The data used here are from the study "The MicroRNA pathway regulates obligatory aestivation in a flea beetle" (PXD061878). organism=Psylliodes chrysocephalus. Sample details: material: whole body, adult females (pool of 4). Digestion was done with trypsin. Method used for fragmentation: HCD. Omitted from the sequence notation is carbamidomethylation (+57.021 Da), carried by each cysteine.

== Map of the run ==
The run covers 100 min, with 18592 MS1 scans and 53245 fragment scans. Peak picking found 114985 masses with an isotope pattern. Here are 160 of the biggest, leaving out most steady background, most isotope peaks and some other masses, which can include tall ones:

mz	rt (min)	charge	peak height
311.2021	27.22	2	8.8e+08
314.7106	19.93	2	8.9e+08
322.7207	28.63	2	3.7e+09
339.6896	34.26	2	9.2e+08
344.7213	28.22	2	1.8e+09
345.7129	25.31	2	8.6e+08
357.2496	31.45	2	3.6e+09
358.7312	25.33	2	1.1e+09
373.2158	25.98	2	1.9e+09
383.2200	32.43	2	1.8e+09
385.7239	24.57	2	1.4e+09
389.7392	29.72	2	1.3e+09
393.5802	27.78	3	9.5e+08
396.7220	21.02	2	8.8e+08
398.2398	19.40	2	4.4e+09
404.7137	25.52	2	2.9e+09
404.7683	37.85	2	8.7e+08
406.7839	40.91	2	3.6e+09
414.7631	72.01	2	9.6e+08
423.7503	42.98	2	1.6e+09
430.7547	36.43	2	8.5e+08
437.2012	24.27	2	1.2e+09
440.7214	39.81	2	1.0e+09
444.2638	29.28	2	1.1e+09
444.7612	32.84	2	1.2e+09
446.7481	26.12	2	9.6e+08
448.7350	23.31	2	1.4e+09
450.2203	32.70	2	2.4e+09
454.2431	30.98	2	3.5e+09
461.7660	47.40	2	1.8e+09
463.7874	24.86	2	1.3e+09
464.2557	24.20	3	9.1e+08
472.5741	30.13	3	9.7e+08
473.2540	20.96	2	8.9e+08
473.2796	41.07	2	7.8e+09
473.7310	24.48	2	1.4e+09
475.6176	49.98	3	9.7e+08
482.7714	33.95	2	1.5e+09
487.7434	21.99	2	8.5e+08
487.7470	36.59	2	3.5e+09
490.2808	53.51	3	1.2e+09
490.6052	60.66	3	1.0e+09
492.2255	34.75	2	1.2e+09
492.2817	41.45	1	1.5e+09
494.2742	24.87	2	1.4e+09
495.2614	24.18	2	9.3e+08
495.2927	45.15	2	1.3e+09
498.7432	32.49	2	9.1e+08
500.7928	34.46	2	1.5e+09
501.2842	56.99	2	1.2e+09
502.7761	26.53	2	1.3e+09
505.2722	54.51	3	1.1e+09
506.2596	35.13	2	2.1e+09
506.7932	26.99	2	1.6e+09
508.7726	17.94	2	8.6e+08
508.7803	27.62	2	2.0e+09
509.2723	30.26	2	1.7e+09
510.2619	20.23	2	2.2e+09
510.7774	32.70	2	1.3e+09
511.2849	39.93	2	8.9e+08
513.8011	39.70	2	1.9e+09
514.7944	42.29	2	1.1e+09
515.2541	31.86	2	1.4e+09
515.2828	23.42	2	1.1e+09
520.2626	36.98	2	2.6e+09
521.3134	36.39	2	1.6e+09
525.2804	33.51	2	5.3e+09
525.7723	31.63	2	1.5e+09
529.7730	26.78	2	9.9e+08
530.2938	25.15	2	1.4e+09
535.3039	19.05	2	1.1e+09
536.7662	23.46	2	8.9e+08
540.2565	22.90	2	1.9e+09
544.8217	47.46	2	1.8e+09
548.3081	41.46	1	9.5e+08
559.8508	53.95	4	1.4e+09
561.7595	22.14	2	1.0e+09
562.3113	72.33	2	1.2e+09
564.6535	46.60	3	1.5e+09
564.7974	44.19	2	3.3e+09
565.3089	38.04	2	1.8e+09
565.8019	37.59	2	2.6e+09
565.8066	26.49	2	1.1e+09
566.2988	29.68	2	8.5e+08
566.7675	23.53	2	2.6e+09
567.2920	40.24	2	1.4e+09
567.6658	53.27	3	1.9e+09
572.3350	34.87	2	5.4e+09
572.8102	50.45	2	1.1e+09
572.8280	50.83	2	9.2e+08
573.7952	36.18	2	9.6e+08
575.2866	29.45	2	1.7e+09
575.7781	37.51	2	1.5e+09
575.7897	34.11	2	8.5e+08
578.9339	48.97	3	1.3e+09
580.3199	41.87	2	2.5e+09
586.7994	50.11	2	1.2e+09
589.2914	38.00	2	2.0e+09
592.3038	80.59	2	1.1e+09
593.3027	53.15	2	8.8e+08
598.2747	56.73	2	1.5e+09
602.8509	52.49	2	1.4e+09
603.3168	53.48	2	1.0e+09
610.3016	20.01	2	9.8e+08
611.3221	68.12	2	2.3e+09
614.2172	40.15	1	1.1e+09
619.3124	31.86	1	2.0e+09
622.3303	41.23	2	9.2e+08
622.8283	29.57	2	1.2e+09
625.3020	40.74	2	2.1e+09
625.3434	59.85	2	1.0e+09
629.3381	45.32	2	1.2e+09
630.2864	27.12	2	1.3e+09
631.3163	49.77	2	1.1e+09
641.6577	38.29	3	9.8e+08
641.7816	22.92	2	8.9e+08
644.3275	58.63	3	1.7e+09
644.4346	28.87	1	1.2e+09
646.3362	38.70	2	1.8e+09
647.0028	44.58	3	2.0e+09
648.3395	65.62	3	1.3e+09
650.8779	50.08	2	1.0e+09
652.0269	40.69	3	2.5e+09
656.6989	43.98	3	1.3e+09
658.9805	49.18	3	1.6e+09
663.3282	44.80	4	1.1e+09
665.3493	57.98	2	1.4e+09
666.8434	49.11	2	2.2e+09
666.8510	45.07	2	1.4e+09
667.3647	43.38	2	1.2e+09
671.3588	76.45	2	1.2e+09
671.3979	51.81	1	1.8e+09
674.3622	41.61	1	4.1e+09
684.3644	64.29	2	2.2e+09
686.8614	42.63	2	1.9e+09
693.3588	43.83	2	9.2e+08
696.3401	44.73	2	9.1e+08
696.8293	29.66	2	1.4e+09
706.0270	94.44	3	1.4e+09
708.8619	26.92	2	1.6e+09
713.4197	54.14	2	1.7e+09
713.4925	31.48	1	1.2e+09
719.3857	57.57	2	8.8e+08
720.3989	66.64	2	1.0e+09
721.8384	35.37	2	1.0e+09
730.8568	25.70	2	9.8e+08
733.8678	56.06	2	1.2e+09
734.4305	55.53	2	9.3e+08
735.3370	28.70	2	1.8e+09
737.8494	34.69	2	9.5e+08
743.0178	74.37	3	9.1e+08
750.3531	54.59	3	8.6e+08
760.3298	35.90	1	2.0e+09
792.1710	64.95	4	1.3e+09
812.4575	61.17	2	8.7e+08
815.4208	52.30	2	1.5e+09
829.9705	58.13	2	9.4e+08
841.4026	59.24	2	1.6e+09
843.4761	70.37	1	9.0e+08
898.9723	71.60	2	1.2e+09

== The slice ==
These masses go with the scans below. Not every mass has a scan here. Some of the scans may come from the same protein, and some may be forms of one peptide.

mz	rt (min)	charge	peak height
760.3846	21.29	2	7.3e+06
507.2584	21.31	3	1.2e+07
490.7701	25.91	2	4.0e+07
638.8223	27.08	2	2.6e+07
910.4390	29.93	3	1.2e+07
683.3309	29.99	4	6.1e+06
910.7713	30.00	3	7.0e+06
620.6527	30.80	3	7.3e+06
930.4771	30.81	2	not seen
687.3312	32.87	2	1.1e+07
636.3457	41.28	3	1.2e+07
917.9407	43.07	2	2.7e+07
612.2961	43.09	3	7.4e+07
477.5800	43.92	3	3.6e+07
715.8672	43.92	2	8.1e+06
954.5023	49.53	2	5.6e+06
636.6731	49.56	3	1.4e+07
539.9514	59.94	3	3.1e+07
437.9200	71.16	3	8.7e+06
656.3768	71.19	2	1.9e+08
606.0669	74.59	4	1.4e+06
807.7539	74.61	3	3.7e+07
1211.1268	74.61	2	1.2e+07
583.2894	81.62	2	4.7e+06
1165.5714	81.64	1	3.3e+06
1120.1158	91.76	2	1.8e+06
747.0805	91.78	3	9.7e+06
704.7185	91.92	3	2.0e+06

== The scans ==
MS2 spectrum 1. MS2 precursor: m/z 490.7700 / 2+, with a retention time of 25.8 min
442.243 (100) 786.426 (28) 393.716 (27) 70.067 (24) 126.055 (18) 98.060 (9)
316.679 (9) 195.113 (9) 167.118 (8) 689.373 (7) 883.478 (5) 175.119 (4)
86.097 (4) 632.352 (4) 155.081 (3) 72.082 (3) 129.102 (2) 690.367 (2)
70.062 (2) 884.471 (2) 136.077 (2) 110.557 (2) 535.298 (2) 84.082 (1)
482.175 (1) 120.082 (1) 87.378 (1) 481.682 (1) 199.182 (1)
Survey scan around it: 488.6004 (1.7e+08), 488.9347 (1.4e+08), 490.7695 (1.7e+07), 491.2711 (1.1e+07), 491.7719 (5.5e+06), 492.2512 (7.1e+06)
Peak labels: {"175.12": "y1 +R", "535.30": "y5", "632.35": "y6 +P", "316.68": "y6++", "689.37": "y7 +G", "786.43": "y8 +P", "393.72": "y8++", "883.48": "y9 +P", "442.24": "y9++", "195.11": "b2 +PP", "167.12": "a2", "155.08": "internal PG", "70.07": "imm. P", "72.08": "imm. V", "120.08": "imm. F"}
Shortlist:
1. PPPGPGFGVR: 0.99

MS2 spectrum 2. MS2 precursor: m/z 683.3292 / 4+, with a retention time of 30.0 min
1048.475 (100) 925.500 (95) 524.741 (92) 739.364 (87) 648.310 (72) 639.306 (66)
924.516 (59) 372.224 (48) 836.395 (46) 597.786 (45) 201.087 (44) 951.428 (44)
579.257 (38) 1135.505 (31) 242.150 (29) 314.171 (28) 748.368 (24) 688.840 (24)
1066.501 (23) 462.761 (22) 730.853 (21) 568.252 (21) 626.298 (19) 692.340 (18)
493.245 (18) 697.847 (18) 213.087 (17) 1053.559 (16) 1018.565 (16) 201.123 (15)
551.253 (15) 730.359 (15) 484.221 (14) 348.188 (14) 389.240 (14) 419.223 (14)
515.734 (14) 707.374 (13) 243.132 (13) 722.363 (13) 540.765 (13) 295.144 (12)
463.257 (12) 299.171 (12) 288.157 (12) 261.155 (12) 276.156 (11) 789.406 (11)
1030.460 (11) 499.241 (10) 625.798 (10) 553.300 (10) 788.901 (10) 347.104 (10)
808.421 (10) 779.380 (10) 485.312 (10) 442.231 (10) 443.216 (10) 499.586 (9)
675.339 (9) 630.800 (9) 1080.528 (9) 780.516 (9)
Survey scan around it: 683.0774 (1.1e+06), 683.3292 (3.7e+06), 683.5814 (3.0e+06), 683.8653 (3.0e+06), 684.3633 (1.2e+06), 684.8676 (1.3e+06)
Peak labels: {"261.16": "y3 +GGK", "348.19": "y4 +S", "419.22": "y5 +A", "579.26": "y6 +C", "692.34": "y7 +L", "779.38": "y8 +S", "836.40": "y9 +G", "951.43": "y10 +D", "1048.48": "y11 +P", "524.74": "y11++", "1135.51": "y12 +S", "568.25": "y12++", "626.30": "y25++++", "484.22": "b9++", "1080.53": "b10 +L", "540.77": "b10++", "597.79": "b11++ +N", "648.31": "b12++ +T", "697.85": "b13++ +V", "748.37": "b14++ +T", "1030.46": "y11-H2O", "515.73": "y11-H2O++", "639.31": "b12-H2O++", "688.84": "b13-H2O++", "739.36": "b14-H2O++", "788.90": "b15-H2O++", "201.12": "internal TV", "213.09": "internal PD", "288.16": "internal TVS", "789.41": "b15-H2O++ isotope"}
Shortlist:
1. INHSGHTGYLNTVTVSPDGSLCASGGK with an M+1 precursor: 0.99

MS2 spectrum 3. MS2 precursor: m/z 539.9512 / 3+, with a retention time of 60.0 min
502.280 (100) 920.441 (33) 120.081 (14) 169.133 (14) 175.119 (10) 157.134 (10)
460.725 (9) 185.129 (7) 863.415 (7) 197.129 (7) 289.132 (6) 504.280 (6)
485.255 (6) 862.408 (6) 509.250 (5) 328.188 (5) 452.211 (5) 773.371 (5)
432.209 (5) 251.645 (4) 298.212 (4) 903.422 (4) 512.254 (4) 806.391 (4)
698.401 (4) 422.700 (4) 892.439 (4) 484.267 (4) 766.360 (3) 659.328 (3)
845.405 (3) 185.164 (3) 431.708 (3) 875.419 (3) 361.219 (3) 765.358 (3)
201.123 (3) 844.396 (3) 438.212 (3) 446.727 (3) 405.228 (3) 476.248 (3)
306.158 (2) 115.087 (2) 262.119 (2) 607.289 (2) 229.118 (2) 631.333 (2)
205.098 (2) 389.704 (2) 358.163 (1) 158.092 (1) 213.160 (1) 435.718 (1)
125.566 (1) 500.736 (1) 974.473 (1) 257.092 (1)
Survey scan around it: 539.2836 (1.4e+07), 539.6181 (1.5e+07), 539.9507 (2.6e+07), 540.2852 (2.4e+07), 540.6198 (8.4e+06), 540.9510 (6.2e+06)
Peak labels: {"175.12": "y1 +R", "306.16": "y2 +M", "405.23": "y3 +V", "502.28": "y4 +P", "251.65": "y4++", "698.40": "y6 +PV", "205.10": "b2 +FG", "262.12": "b3 +G", "512.25": "b5 +LH", "659.33": "b6 +F", "806.39": "b7 +F", "920.44": "b8 +N", "460.73": "b8++", "509.25": "b9++ +P", "158.09": "y1-NH3", "289.13": "y2-NH3", "484.27": "y4-H2O", "485.26": "y4-NH3", "903.42": "b8-NH3", "452.21": "b8-NH3++", "500.74": "b9-NH3++", "631.33": "a6", "169.13": "internal PV-CO", "197.13": "internal PV", "120.08": "imm. F"}
Shortlist:
1. FGGLHFFNPVPVMR: 0.99
Likely co-fragmented peptide: AILVDLEPGTMDSVR/3 at m/z 539.28, with b2 185.13, b3 298.21, y3 361.22, y4 476.25, y5 607.29, y7 765.36, y8 862.41

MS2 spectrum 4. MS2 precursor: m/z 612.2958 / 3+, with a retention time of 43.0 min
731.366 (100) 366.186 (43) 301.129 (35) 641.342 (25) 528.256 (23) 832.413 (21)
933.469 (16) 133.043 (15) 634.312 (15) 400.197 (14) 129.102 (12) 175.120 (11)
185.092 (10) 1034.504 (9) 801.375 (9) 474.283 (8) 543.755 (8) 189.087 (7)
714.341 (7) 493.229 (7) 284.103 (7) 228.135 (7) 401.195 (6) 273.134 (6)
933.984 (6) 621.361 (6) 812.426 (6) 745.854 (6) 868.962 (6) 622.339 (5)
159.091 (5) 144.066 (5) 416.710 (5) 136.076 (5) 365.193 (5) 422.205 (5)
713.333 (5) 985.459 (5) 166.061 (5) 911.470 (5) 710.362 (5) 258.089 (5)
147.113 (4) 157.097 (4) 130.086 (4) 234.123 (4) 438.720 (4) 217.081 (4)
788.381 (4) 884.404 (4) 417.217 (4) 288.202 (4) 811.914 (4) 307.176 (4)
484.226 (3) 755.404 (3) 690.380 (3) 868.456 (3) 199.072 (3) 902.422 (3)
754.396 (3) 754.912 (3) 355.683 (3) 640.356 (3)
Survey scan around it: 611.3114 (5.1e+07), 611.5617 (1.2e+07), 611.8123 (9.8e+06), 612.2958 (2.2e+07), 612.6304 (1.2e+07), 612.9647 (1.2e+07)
Peak labels: {"175.12": "y1 +R", "288.20": "y2 +L", "474.28": "y3 +W", "634.31": "y4 +C", "731.37": "y5 +P", "366.19": "y5++", "832.41": "y6 +T", "416.71": "y6++", "933.47": "y7 +T", "1034.50": "y8 +T", "301.13": "b2 +YH", "400.20": "b3 +V", "528.26": "b4 +Q", "641.34": "b5 +I", "801.38": "b6 +C", "902.42": "b7 +T", "714.34": "y5-NH3", "884.40": "b7-H2O", "985.46": "b8-H2O", "493.23": "b8-H2O++", "543.76": "b9-H2O++", "273.13": "a2", "228.14": "internal VQ", "258.09": "internal PC", "365.19": "internal HVQ", "133.04": "imm. C(cam)", "136.08": "imm. Y", "159.09": "imm. W"}
Shortlist:
1. YHVQICTTTPCWLR: 0.99

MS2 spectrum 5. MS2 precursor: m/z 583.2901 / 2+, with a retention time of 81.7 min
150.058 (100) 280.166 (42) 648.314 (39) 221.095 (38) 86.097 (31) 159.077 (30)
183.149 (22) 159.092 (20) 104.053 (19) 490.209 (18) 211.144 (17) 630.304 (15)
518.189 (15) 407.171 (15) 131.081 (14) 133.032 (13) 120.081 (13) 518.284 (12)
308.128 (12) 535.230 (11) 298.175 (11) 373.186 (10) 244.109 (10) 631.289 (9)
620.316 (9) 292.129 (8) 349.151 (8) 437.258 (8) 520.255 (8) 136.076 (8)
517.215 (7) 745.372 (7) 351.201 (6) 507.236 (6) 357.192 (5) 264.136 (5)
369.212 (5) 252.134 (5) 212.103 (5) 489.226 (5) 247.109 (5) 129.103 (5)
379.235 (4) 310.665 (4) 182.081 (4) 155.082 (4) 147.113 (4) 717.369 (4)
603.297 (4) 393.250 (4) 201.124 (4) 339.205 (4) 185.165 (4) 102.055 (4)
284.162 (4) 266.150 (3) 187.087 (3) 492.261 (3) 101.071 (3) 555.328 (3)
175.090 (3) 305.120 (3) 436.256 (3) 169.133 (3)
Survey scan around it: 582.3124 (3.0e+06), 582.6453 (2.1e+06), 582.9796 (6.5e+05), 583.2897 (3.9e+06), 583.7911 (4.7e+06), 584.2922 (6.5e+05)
Peak labels: {"150.06": "y1 +M", "221.10": "y2 +A", "308.13": "y3 +S", "292.13": "b2 +QY", "349.15": "b3 +G", "535.23": "b4 +W", "648.31": "b5 +L", "745.37": "b6 +P", "517.22": "b4-H2O", "630.30": "b5-H2O", "631.29": "b5-NH3", "101.07": "a1", "264.14": "a2", "507.24": "a4", "620.32": "a5", "717.37": "a6", "131.08": "internal SA-CO", "159.08": "internal SA", "183.15": "internal LP-CO", "201.12": "internal IS", "211.14": "internal LP", "244.11": "internal GW", "280.17": "internal PIS-H2O", "298.18": "internal PIS", "357.19": "internal GWL", "369.21": "internal PISA", "407.17": "internal YGW", "520.26": "internal YGWL", "86.10": "imm. L/I", "104.05": "imm. M", "136.08": "imm. Y", "159.09": "imm. W"}
Shortlist:
1. QYGWLPISAM: 0.99

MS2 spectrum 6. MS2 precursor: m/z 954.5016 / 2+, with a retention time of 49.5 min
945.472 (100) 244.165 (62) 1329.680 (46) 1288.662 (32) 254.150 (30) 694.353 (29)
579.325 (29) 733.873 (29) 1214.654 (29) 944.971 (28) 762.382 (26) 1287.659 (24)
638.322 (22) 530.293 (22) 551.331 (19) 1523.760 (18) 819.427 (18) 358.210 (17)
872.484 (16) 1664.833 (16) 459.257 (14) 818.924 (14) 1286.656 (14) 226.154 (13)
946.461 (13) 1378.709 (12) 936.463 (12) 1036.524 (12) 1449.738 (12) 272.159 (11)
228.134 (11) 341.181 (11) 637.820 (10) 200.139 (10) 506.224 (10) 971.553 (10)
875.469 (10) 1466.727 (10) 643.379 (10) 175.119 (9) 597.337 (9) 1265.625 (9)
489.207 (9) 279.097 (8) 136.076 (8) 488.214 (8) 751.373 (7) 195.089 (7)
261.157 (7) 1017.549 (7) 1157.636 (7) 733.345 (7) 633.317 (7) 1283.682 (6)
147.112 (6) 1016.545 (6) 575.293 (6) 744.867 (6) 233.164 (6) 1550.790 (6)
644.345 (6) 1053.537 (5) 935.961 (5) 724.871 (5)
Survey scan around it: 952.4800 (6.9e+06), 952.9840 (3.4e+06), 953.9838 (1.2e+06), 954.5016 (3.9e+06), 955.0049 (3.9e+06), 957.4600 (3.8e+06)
Peak labels: {"147.11": "y1 +K", "244.17": "y2 +P", "358.21": "y3 +N", "459.26": "y4 +T", "530.29": "y5 +A", "643.38": "y6 +I", "872.48": "y8 +TQ", "971.55": "y9 +V", "1157.64": "y10 +W", "1214.65": "y11 +G", "1329.68": "y12 +N(deam)", "1466.73": "y13 +H", "733.87": "y13++", "1523.76": "y14 +G", "762.38": "y14++", "818.92": "y15++ +L", "875.47": "y16++ +L", "272.16": "b3 +GTL", "579.33": "b6 +LGH", "694.35": "b7 +N(deam)", "751.37": "b8 +G", "1036.52": "b10 +WV", "1265.63": "b12 +TQ", "633.32": "b12++", "1378.71": "b13 +I", "1449.74": "b14 +A", "1550.79": "b15 +T", "1664.83": "b16 +N", "226.15": "y2-H2O", "341.18": "y3-NH3", "724.87": "y13-H2O++", "254.15": "b3-H2O", "551.33": "a6", "195.09": "internal GH", "819.43": "y15++ isotope"}
Shortlist:
1. GTLLGHN(deam)GWVTQIATNPK: 0.99

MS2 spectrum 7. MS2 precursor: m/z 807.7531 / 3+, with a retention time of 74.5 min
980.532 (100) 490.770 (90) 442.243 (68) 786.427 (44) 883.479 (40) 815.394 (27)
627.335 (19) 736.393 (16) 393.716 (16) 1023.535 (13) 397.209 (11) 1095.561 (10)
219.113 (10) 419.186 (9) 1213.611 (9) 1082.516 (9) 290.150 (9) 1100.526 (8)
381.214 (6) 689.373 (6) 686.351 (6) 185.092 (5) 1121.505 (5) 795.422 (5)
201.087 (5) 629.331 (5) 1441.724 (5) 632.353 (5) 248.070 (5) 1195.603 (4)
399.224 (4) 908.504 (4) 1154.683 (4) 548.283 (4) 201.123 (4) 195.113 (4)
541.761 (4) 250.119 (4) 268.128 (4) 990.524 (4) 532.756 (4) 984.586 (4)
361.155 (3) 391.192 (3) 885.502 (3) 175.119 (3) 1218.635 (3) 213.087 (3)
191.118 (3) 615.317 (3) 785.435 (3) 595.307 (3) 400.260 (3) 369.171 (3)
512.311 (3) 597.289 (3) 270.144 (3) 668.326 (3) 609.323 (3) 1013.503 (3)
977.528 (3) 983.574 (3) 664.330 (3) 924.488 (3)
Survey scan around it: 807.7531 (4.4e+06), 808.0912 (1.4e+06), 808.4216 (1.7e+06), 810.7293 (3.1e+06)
Compared with scan 1, the neutral mass is about 1440.71 Da heavier. Shared peaks include that scan's y1, y6, y7, y8, y8++, y9 and y9++.
Peak labels: {"175.12": "y1 +R", "632.35": "y6", "689.37": "y7 +G", "786.43": "y8 +P", "393.72": "y8++", "883.48": "y9 +P", "442.24": "y9++", "980.53": "y10 +P", "490.77": "y10++", "1095.56": "y11 +D", "548.28": "y11++", "219.11": "b2 +FA", "290.15": "b3 +A", "629.33": "b6 +EPL", "686.35": "b7 +G", "815.39": "b8 +E", "1013.50": "b10 +PT", "1100.53": "b11 +S", "1213.61": "b12 +L", "1441.72": "b14 +ID", "795.42": "y16-NH3++", "1082.52": "b11-H2O", "1195.60": "b12-H2O", "191.12": "a2", "185.09": "internal DP-CO", "195.11": "internal PP", "201.09": "internal AE", "201.12": "internal SL", "213.09": "internal DP", "397.21": "internal EPLG", "399.22": "internal PTSL", "512.31": "internal PTSLI", "595.31": "internal PLGEPT", "627.34": "internal PTSLID"}
Shortlist:
1. FAAEPLGEPTSLIDPPPGPGFGVR: 0.99

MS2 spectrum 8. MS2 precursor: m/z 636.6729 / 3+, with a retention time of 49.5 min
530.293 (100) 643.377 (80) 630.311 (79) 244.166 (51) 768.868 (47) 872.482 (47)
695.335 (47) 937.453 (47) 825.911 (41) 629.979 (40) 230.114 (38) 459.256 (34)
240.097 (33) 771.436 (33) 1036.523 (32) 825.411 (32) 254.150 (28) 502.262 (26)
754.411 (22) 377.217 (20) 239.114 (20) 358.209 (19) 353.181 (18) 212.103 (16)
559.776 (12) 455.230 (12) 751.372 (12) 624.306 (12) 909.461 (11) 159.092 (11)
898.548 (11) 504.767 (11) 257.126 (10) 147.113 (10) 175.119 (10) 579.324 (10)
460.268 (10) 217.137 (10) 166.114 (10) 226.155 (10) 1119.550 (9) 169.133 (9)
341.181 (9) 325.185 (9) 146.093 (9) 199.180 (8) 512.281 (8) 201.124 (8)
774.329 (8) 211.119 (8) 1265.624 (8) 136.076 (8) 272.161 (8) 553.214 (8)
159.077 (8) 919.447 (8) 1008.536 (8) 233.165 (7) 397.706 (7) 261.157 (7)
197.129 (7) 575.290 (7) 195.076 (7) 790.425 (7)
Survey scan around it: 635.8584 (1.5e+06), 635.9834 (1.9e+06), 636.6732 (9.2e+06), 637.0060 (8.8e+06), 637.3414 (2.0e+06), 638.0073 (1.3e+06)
Same neutral mass as scan 6, in a different charge state and at about the same time. The peaks in common include that scan's b12, y1, y2, y3, y4, y5, y6 and y8.
Peak labels: {"147.11": "y1 +K", "244.17": "y2 +P", "358.21": "y3 +N", "459.26": "y4 +T", "530.29": "y5 +A", "643.38": "y6 +I", "771.44": "y7 +Q", "872.48": "y8 +T", "159.08": "b2 +GT", "272.16": "b3 +L", "579.32": "b6 +LGH", "751.37": "b8 +N(deam)G", "937.45": "b9 +W", "1036.52": "b10 +V", "1265.62": "b12 +TQ", "226.16": "y2-H2O", "341.18": "y3-NH3", "512.28": "y5-H2O", "754.41": "y7-NH3", "377.22": "y7-H2O++", "254.15": "b3-H2O", "919.45": "b9-H2O", "1119.55": "b11-H2O", "624.31": "b12-H2O++", "909.46": "a9", "201.12": "internal VT", "212.10": "internal NP", "230.11": "internal TQ", "159.09": "imm. W"}
Shortlist:
1. GTLLGHN(deam)GWVTQIATNPK: 0.95

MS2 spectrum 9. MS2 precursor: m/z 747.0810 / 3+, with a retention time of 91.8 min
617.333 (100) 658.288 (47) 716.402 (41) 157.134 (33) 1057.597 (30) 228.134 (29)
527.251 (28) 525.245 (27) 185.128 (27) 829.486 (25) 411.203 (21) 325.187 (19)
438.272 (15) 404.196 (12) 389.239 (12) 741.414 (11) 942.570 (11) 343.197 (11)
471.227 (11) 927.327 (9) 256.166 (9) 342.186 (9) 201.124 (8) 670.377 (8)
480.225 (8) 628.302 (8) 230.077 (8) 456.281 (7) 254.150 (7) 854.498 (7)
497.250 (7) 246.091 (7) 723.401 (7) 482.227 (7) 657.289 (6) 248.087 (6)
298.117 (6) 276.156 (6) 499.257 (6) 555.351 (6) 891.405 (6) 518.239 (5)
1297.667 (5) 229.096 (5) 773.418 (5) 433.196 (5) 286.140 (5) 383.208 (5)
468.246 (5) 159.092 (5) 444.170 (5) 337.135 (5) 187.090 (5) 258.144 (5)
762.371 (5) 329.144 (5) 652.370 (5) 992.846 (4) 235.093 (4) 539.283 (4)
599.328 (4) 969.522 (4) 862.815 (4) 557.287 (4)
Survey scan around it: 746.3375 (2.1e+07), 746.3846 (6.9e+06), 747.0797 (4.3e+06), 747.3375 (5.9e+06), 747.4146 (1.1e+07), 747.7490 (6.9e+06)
Peak labels: {"276.16": "y2 +EK", "389.24": "y3 +L", "617.33": "y5 +PM", "716.40": "y6 +V", "829.49": "y7 +L", "942.57": "y8 +L", "1057.60": "y9 +D", "185.13": "b2 +AI", "256.17": "b3 +A", "343.20": "b4 +S", "456.28": "b5 +I", "555.35": "b6 +V", "670.38": "b7 +D", "741.41": "b8 +A", "854.50": "b9 +I", "969.52": "b10 +D", "1297.67": "b13 +NVD", "258.14": "y2-H2O", "599.33": "y5-H2O", "325.19": "b4-H2O", "438.27": "b5-H2O", "652.37": "b7-H2O", "723.40": "b8-H2O", "157.13": "a2", "201.12": "internal SI", "230.08": "internal DN", "286.14": "internal VDA", "329.14": "internal DNV", "342.19": "internal PML", "444.17": "internal DNVD", "471.23": "internal PMLE"}
Shortlist:
1. AIASIVDAIDNVDLLVPMLEK: 0.99

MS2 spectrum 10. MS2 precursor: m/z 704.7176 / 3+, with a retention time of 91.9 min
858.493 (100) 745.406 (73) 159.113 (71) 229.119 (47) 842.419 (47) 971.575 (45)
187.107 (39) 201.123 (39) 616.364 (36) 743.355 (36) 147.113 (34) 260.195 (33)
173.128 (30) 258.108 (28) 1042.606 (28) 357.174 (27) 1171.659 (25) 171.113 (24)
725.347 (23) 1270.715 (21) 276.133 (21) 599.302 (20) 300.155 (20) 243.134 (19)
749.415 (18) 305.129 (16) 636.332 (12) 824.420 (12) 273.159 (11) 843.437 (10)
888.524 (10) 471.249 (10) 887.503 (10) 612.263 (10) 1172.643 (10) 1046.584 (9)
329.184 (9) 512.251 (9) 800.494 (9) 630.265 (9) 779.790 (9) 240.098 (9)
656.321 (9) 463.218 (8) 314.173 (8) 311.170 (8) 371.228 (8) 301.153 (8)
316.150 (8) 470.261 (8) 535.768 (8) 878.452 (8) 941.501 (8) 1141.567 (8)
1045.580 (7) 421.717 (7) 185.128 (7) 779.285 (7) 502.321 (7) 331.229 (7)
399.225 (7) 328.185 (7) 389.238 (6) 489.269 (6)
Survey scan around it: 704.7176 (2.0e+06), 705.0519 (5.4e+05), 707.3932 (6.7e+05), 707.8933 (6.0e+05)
Peak labels: nothing assigned
Shortlist: none found

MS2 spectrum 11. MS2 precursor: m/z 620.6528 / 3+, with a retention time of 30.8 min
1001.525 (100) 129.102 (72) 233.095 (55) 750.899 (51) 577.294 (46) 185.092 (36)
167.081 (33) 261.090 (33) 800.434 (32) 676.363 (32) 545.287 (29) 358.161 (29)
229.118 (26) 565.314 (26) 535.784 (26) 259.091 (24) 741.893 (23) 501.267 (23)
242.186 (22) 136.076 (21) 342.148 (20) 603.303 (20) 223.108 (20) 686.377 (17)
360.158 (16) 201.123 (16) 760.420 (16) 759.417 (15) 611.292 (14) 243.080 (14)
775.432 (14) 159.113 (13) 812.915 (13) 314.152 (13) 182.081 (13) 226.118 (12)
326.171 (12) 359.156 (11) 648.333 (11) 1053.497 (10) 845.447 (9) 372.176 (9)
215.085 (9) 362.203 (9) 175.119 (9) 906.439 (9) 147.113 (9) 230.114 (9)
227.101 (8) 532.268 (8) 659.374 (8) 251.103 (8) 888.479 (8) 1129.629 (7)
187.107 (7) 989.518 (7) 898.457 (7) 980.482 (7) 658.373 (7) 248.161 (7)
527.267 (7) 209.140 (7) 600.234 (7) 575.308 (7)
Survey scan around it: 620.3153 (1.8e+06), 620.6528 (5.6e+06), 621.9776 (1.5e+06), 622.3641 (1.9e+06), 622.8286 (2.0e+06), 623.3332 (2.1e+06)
Peak labels: {"147.11": "y1 +K", "248.16": "y2 +T", "362.20": "y3 +N", "577.29": "y5 +SQ", "676.36": "y6 +V", "775.43": "y7 +V", "1001.53": "y9 +PE", "501.27": "y9++", "1129.63": "y10 +K", "565.31": "y10++", "686.38": "y12++ +EL", "750.90": "y13++ +E", "800.43": "y14++ +V", "261.09": "b2 +EM", "360.16": "b3 +V", "129.10": "y1-H2O", "741.89": "y13-H2O++", "243.08": "b2-H2O", "342.15": "b3-H2O", "600.23": "b5-H2O", "233.10": "a2", "159.11": "internal VS-CO", "187.11": "internal VS", "201.12": "internal VE-CO", "227.10": "internal PE", "229.12": "internal VE", "242.19": "internal LK", "259.09": "internal EE", "326.17": "internal PEV", "358.16": "internal VEE", "372.18": "internal EEL"}
Shortlist:
1. EMVEELKPEVVSQNTK: 0.99

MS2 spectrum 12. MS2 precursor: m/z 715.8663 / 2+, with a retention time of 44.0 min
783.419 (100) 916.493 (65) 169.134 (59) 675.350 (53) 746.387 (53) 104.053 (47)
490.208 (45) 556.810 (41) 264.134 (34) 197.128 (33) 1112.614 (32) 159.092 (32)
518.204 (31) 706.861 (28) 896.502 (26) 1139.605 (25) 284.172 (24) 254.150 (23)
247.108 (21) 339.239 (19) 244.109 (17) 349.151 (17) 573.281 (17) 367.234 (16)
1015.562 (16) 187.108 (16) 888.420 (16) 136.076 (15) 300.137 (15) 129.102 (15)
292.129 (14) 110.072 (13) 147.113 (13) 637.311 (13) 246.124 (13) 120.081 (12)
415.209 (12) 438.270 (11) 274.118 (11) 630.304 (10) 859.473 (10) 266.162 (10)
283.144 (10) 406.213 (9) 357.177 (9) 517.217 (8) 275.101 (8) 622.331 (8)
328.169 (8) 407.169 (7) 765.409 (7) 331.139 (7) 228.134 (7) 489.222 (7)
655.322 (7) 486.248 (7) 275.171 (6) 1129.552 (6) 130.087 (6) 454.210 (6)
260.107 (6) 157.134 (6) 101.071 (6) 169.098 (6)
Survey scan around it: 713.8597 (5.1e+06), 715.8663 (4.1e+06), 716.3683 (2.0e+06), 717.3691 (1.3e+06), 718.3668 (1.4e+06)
Against scan 5, this peptide measures about 265.15 Da heavier. The peaks in common include scan 5's b2 and b3. Moved by the same mass: that scan's y1 to 415.21 (y3 here), y2 to 486.25 (y4 here), y3 to 573.28 (y5 here).
Peak labels: {"147.11": "y1 +K", "284.17": "y2 +H", "415.21": "y3 +M", "486.25": "y4 +A", "573.28": "y5 +S", "783.42": "y7 +PI", "896.50": "y8 +L", "1139.61": "y10 +GW", "292.13": "b2 +QY", "349.15": "b3 +G", "129.10": "y1-H2O", "130.09": "y1-NH3", "266.16": "y2-H2O", "765.41": "y7-H2O", "274.12": "b2-H2O", "275.10": "b2-NH3", "331.14": "b3-H2O", "517.22": "b4-H2O", "518.20": "b4-NH3", "630.30": "b5-H2O", "1129.55": "b10-H2O", "101.07": "a1", "264.13": "a2", "706.86": "parent-H2O++", "244.11": "internal GW", "407.17": "internal YGW", "637.31": "internal PISAMH", "104.05": "imm. M", "110.07": "imm. H", "136.08": "imm. Y", "159.09": "imm. W"}
Shortlist:
1. QYGWLPISAMHK: 0.99

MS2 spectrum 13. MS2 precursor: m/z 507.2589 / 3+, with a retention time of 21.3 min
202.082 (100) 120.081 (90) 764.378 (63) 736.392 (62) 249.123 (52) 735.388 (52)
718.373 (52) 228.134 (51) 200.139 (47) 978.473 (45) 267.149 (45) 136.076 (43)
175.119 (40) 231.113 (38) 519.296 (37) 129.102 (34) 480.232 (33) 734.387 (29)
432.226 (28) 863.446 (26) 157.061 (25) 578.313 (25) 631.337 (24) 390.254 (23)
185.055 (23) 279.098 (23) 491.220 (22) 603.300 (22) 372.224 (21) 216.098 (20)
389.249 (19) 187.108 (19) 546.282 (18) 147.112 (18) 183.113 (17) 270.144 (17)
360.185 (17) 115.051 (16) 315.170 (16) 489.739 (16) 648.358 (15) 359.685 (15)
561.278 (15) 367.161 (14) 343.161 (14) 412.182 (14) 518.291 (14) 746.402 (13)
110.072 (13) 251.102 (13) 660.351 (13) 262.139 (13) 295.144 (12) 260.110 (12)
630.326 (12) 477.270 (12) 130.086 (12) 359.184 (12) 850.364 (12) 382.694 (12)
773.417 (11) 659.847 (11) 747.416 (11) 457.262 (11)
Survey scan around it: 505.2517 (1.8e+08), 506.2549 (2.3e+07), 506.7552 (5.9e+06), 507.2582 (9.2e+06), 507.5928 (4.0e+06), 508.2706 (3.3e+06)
Peak labels: {"147.11": "y1 +K", "262.14": "y2 +D", "477.27": "y4 +SK", "578.31": "y5 +T", "764.38": "y7 +GE", "382.69": "y7++", "863.45": "y8 +V", "432.23": "y8++", "978.47": "y9 +D", "489.74": "y9++", "546.28": "y10++ +I", "603.30": "y11++ +N", "659.85": "y12++ +L", "202.08": "b2 +SN", "315.17": "b3 +L", "129.10": "y1-H2O", "130.09": "y1-NH3", "372.22": "y3-H2O", "187.11": "y3-NH3++", "185.06": "b2-NH3", "412.18": "b4-NH3", "343.16": "internal NID", "660.35": "y12++ isotope"}
Shortlist:
1. SNLNIDVGETSKDK: 0.99

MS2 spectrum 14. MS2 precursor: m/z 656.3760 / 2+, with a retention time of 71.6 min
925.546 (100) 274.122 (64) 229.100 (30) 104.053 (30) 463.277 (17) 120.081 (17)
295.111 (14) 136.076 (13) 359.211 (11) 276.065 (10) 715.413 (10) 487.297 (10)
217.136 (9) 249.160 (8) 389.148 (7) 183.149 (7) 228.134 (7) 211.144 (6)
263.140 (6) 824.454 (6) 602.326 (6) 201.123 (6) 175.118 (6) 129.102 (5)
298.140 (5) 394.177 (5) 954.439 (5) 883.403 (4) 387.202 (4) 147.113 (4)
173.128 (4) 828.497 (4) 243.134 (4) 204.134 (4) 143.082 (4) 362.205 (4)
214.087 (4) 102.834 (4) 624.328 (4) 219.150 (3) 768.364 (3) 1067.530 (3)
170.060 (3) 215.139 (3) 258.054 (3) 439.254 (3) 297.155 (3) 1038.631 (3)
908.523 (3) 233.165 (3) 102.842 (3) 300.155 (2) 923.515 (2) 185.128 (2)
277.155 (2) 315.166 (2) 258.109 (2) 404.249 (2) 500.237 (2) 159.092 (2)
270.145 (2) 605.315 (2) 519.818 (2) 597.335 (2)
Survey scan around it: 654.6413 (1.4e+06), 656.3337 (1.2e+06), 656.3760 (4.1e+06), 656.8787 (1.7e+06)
Peak labels: {"175.12": "y1 +R", "487.30": "y4 +LAQ", "602.33": "y5 +D", "715.41": "y6 +L", "828.50": "y7 +L", "925.55": "y8 +P", "463.28": "y8++", "1038.63": "y9 +I", "519.82": "y9++", "143.08": "b2 +AA", "274.12": "b3 +M", "387.20": "b4 +I", "908.52": "y8-NH3", "359.21": "a4", "183.15": "internal IP-CO", "185.13": "internal LA", "211.14": "internal IP", "300.16": "internal DLA", "439.25": "internal PLLD", "104.05": "imm. M"}
Shortlist:
1. AAMIPLLDLAQR: 0.99

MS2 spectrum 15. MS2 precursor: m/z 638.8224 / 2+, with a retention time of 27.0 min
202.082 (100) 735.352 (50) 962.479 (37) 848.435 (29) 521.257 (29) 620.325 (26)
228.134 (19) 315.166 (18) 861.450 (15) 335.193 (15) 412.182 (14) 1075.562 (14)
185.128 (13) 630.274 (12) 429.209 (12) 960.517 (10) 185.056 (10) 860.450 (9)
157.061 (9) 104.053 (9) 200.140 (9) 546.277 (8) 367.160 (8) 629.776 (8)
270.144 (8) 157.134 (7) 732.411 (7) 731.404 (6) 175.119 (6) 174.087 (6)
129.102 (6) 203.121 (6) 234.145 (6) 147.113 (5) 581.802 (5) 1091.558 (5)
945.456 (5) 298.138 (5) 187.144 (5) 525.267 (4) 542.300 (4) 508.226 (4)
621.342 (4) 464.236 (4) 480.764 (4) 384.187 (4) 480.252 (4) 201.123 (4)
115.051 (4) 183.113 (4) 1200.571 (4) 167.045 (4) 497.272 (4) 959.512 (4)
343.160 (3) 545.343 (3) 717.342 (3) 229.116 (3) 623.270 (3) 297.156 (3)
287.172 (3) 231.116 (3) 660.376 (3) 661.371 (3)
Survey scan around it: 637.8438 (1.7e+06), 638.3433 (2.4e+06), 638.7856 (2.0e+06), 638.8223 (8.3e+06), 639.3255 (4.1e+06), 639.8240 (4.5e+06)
Compared with scan 13, the neutral mass is about 243.12 Da lighter. Recurring here: scan 13's b2, b3 and y1. Moved by the same mass: scan 13's y4 to 234.15 (y2 here), y5 to 335.19 (y3 here), y7 to 521.26 (y5 here), y8 to 620.33 (y6 here), y9 to 735.35 (y7 here).
Peak labels: {"147.11": "y1 +K", "234.15": "y2 +S", "335.19": "y3 +T", "464.24": "y4 +E", "521.26": "y5 +G", "620.33": "y6 +V", "735.35": "y7 +D", "848.44": "y8 +I", "962.48": "y9 +N", "1075.56": "y10 +L", "202.08": "b2 +SN", "315.17": "b3 +L", "429.21": "b4 +N", "129.10": "y1-H2O", "717.34": "y7-H2O", "945.46": "y9-NH3", "185.06": "b2-NH3", "297.16": "b3-H2O", "298.14": "b3-NH3", "412.18": "b4-NH3", "525.27": "b5-NH3", "174.09": "a2", "287.17": "a3", "200.14": "internal NL-CO", "201.12": "internal ID-CO", "228.13": "internal NL", "229.12": "internal ID", "343.16": "internal NID"}
Shortlist:
1. SNLNIDVGETSK: 0.99

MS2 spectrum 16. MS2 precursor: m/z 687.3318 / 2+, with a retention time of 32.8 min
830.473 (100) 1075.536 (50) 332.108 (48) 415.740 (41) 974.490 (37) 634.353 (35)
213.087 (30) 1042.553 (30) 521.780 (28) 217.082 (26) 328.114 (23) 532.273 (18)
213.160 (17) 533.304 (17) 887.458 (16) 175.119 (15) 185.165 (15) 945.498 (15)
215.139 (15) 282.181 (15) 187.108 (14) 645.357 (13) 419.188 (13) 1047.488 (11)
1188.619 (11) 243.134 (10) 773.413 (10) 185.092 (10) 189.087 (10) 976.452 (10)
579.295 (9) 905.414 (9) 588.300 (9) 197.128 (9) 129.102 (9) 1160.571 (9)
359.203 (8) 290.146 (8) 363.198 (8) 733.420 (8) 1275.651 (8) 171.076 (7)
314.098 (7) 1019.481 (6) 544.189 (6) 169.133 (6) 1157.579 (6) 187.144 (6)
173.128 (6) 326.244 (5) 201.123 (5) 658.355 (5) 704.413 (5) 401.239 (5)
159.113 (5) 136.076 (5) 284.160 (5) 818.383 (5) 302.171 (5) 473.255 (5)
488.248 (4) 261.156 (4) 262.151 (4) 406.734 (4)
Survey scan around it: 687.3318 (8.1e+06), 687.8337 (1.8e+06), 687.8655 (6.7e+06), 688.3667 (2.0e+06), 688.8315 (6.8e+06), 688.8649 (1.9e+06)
Peak labels: {"175.12": "y1 +R", "262.15": "y2 +S", "363.20": "y3 +T", "533.30": "y5 +GL", "634.35": "y6 +T", "733.42": "y7 +V", "830.47": "y8 +P", "415.74": "y8++", "945.50": "y9 +D", "473.26": "y9++", "1042.55": "y10 +P", "521.78": "y10++", "1157.58": "y11 +D", "579.30": "y11++", "217.08": "b2 +TD", "332.11": "b3 +D", "544.19": "b5 +PD", "406.73": "y8-H2O++", "314.10": "b3-H2O", "189.09": "a2", "169.13": "internal PV-CO", "173.13": "internal VT-CO", "185.09": "internal DP-CO", "187.14": "internal LT-CO", "197.13": "internal PV", "201.12": "internal VT", "213.09": "internal DP", "215.14": "internal LT", "284.16": "internal LTS-H2O", "302.17": "internal LTS", "328.11": "internal DDP"}
Shortlist:
1. TDDPDPVTGLTSR: 0.99
Likely co-fragmented peptide: VSITSNQIIEDR/2 at m/z 687.87, with b2 187.11, y2 290.15, b4 401.24, y3 419.19, y4 532.27, y5 645.36, y6 773.41, y7 887.46, y8 974.49, y9 1075.54, y10 1188.62, y11 1275.65

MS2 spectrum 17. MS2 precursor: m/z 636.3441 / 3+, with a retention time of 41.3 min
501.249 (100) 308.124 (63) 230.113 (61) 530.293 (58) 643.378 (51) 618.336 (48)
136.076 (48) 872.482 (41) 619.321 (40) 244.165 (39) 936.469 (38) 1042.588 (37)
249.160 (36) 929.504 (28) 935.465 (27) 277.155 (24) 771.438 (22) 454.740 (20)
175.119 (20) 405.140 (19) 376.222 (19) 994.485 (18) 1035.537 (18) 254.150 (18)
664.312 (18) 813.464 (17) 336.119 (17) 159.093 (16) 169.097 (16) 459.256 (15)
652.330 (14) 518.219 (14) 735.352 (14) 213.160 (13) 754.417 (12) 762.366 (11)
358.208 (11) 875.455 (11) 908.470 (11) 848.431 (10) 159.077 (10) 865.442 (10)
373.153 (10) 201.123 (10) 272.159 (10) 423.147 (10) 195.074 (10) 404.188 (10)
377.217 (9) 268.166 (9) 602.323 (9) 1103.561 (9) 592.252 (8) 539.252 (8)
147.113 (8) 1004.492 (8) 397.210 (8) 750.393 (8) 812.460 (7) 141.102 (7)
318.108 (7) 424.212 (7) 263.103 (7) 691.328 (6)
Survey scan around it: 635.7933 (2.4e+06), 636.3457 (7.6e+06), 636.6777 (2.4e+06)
Compared with scan 6, the neutral mass is about 0.98 Da lighter. Recurring here: scan 6's b3, y1, y2, y3, y4, y5, y6 and y8. Moved by the same mass: scan 6's b8 to 750.39, b10 to 1035.54.
Peak labels: {"147.11": "y1 +K", "244.17": "y2 +P", "358.21": "y3 +N", "459.26": "y4 +T", "530.29": "y5 +A", "643.38": "y6 +I", "771.44": "y7 +Q", "872.48": "y8 +T", "159.08": "b2 +GT", "272.16": "b3 +L", "750.39": "b8", "936.47": "b9 +W", "1035.54": "b10 +V", "754.42": "y7-NH3", "377.22": "y7-H2O++", "254.15": "b3-H2O", "908.47": "a9", "159.09": "imm. W"}
Shortlist:
1. GTLLGHNGWVTQIATNPK: 0.99

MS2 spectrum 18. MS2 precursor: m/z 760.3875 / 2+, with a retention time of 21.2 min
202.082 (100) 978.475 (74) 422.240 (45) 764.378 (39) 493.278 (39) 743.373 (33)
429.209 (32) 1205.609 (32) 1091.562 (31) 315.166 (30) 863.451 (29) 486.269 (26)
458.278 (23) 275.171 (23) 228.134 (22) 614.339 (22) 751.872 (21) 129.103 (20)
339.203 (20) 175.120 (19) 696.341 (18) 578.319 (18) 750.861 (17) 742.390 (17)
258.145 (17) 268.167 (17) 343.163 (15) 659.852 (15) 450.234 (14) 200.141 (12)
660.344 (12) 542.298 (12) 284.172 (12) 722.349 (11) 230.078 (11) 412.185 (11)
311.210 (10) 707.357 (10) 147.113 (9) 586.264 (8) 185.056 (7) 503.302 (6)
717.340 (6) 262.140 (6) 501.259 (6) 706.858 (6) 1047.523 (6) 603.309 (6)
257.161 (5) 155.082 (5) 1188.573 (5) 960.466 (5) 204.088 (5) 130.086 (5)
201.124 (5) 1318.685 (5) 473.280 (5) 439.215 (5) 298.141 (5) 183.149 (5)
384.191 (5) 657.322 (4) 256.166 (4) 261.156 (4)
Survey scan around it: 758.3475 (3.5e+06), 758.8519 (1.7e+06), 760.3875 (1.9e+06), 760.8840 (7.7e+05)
Same neutral mass as scan 13, at another charge and at about the same time. Shared peaks include that scan's y1, y2, y5, y7, y8, y9, y11++ and y12++.
Peak labels: {"147.11": "y1 +K", "262.14": "y2 +D", "578.32": "y5 +TSK", "707.36": "y6 +E", "764.38": "y7 +G", "863.45": "y8 +V", "978.48": "y9 +D", "1091.56": "y10 +I", "1205.61": "y11 +N", "603.31": "y11++", "1318.69": "y12 +L", "659.85": "y12++", "202.08": "b2 +SN", "315.17": "b3 +L", "429.21": "b4 +N", "542.30": "b5 +I", "657.32": "b6 +D", "129.10": "y1-H2O", "130.09": "y1-NH3", "960.47": "y9-H2O", "1188.57": "y11-NH3", "185.06": "b2-NH3", "298.14": "b3-NH3", "412.19": "b4-NH3", "751.87": "parent-NH3++", "200.14": "internal NL-CO", "228.13": "internal NL", "343.16": "internal NID"}
Shortlist:
1. SNLNIDVGETSKDK: 0.99

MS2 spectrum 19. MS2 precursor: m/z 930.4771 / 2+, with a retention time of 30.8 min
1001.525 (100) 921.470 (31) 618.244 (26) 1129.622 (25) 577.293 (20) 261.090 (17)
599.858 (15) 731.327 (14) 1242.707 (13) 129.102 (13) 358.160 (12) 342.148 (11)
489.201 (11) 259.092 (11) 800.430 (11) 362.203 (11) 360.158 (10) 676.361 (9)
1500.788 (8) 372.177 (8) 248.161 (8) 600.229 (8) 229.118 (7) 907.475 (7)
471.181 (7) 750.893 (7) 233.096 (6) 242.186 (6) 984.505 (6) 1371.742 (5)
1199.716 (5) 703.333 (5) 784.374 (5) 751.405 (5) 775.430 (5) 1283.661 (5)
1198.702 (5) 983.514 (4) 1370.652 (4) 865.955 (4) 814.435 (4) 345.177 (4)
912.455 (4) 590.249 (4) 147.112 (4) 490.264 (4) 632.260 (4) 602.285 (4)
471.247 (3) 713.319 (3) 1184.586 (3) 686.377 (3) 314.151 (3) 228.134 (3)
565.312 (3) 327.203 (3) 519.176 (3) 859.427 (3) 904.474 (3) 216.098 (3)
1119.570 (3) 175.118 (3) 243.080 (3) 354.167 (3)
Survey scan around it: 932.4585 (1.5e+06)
The same neutral mass as scan 11, in a different charge state and at about the same time. Recurring here: scan 11's y6, y7, y9, y10, y10++, y12++, y13++ and y14++.
Peak labels: {"147.11": "y1 +K", "248.16": "y2 +T", "362.20": "y3 +N", "490.26": "y4 +Q", "577.29": "y5 +S", "676.36": "y6 +V", "775.43": "y7 +V", "904.47": "y8 +E", "1001.53": "y9 +P", "1129.62": "y10 +K", "565.31": "y10++", "1242.71": "y11 +L", "1371.74": "y12 +E", "686.38": "y12++", "1500.79": "y13 +E", "750.89": "y13++", "800.43": "y14++ +V", "865.96": "y15++ +M", "261.09": "b2 +EM", "360.16": "b3 +V", "489.20": "b4 +E", "618.24": "b5 +E", "731.33": "b6 +L", "859.43": "b7 +K", "1184.59": "b10 +PEV", "1283.66": "b11 +V", "129.10": "y1-H2O", "345.18": "y3-NH3", "983.51": "y9-H2O", "984.51": "y9-NH3", "243.08": "b2-H2O", "342.15": "b3-H2O", "600.23": "b5-H2O", "713.32": "b6-H2O", "233.10": "a2", "590.25": "a5", "703.33": "a6", "921.47": "parent-H2O++", "216.10": "internal SQ", "229.12": "internal VE", "242.19": "internal LK", "259.09": "internal EE", "354.17": "internal EEL-H2O", "358.16": "internal VEE", "372.18": "internal EEL", "471.25": "internal VEEL"}
Shortlist:
1. EMVEELKPEVVSQNTK: 0.99

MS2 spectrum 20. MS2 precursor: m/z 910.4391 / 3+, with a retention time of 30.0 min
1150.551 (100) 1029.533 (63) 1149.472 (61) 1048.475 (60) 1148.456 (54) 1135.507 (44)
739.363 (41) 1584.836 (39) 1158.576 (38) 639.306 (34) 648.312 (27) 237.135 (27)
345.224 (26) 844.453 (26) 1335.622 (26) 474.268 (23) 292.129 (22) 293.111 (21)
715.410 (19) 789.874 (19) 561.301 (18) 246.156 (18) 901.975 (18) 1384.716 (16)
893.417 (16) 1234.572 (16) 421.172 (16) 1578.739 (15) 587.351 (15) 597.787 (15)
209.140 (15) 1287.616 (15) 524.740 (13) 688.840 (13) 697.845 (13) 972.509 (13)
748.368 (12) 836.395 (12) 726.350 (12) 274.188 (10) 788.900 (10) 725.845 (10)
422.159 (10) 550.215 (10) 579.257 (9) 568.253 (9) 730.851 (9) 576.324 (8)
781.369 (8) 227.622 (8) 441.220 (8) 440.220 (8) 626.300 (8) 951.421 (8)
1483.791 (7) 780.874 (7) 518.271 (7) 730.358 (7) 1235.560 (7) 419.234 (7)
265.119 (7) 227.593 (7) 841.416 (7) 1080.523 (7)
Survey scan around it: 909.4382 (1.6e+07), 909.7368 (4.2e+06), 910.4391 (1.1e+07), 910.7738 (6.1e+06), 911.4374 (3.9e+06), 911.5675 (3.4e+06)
Peak labels: {"579.26": "y6", "836.40": "y9 +GSL", "951.42": "y10 +D", "1048.48": "y11 +P", "524.74": "y11++", "1135.51": "y12 +S", "568.25": "y12++", "1234.57": "y13 +V", "1335.62": "y14 +T", "1080.52": "b10", "597.79": "b11++ +N", "648.31": "b12++ +T", "697.85": "b13++ +V", "748.37": "b14++ +T", "841.42": "b16++ +VS", "639.31": "b12-H2O++", "688.84": "b13-H2O++", "739.36": "b14-H2O++", "788.90": "b15-H2O++"}
Shortlist:
1. INHSGHTGYLNTVTVSPDGSLCASGGK: 0.90

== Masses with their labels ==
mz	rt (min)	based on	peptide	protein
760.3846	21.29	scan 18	SNLNIDVGETSKDK	NADH dehydrogenase [ubiquinone] flavoprotein 2, mitochondrial (A0A9P0CSK2)
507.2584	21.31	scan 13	SNLNIDVGETSKDK	NADH dehydrogenase [ubiquinone] flavoprotein 2, mitochondrial (A0A9P0CSK2)
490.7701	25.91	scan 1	PPPGPGFGVR	NADH dehydrogenase [ubiquinone] flavoprotein 2, mitochondrial (A0A9P0CSK2)
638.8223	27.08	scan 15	SNLNIDVGETSK	NADH dehydrogenase [ubiquinone] flavoprotein 2, mitochondrial (A0A9P0CSK2)
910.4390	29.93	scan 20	INHSGHTGYLNTVTVSPDGSLCASGGK	Small ribosomal subunit protein RACK1 (A0A9P0D1D7)
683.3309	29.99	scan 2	INHSGHTGYLNTVTVSPDGSLCASGGK with an M+1 precursor	Small ribosomal subunit protein RACK1 (A0A9P0D1D7)
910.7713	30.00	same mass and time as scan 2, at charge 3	INHSGHTGYLNTVTVSPDGSLCASGGK with an M+1 precursor	Small ribosomal subunit protein RACK1 (A0A9P0D1D7)
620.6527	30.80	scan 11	EMVEELKPEVVSQNTK	Small ribosomal subunit protein RACK1 (A0A9P0D1D7)
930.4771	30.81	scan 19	EMVEELKPEVVSQNTK	Small ribosomal subunit protein RACK1 (A0A9P0D1D7)
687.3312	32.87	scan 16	TDDPDPVTGLTSR	Globin domain-containing protein (A0A9P0D2E2)
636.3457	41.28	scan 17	GTLLGHNGWVTQIATNPK	Small ribosomal subunit protein RACK1 (A0A9P0D1D7)
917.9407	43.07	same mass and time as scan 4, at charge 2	YHVQICTTTPCWLR	NADH dehydrogenase [ubiquinone] flavoprotein 2, mitochondrial (A0A9P0CSK2)
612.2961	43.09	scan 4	YHVQICTTTPCWLR	NADH dehydrogenase [ubiquinone] flavoprotein 2, mitochondrial (A0A9P0CSK2)
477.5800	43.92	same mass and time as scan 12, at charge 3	QYGWLPISAMHK	NADH dehydrogenase [ubiquinone] flavoprotein 2, mitochondrial (A0A9P0CSK2)
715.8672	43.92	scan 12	QYGWLPISAMHK	NADH dehydrogenase [ubiquinone] flavoprotein 2, mitochondrial (A0A9P0CSK2)
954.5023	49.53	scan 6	GTLLGHN(deam)GWVTQIATNPK	Small ribosomal subunit protein RACK1 (A0A9P0D1D7)
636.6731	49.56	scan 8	GTLLGHN(deam)GWVTQIATNPK	Small ribosomal subunit protein RACK1 (A0A9P0D1D7)
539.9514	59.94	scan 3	FGGLHFFNPVPVMR	3-hydroxyacyl-CoA dehydrogenase (A0A9P0CJ37)
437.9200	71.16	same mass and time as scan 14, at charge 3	AAMIPLLDLAQR	NADH dehydrogenase [ubiquinone] flavoprotein 2, mitochondrial (A0A9P0CSK2)
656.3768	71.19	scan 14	AAMIPLLDLAQR	NADH dehydrogenase [ubiquinone] flavoprotein 2, mitochondrial (A0A9P0CSK2)
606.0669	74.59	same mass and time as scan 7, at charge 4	FAAEPLGEPTSLIDPPPGPGFGVR	NADH dehydrogenase [ubiquinone] flavoprotein 2, mitochondrial (A0A9P0CSK2)
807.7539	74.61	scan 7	FAAEPLGEPTSLIDPPPGPGFGVR	NADH dehydrogenase [ubiquinone] flavoprotein 2, mitochondrial (A0A9P0CSK2)
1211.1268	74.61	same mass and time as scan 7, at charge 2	FAAEPLGEPTSLIDPPPGPGFGVR	NADH dehydrogenase [ubiquinone] flavoprotein 2, mitochondrial (A0A9P0CSK2)
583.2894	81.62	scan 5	QYGWLPISAM	NADH dehydrogenase [ubiquinone] flavoprotein 2, mitochondrial (A0A9P0CSK2)
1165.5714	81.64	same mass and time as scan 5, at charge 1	QYGWLPISAM	NADH dehydrogenase [ubiquinone] flavoprotein 2, mitochondrial (A0A9P0CSK2)
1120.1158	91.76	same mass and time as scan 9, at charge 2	AIASIVDAIDNVDLLVPMLEK	Globin domain-containing protein (A0A9P0D2E2)
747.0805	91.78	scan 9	AIASIVDAIDNVDLLVPMLEK	Globin domain-containing protein (A0A9P0D2E2)
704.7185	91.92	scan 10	unknown	-

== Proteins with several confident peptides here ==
- Scans 1, 4, 5, 7, 12, 13, 14, 15 and 18: 8 peptides of NADH dehydrogenase [ubiquinone] flavoprotein 2, mitochondrial (PSYICH_LOCUS7637, A0A9P0CSK2). These scans cover residues 71-94, 124-137, 148-161 and 217-240 of its 243 residues.
- Scans 2, 6, 8, 11, 17, 19 and 20: 3 peptides of Small ribosomal subunit protein RACK1 (PSYICH_LOCUS9786, A0A9P0D1D7). These scans cover residues 9-26, 186-212 and 265-280 of its 317 residues.
- Scans 9 and 16: 2 peptides of Globin domain-containing protein (PSYICH_LOCUS9113, A0A9P0D2E2). These scans cover residues 16-28 and 92-112 of its 172 residues.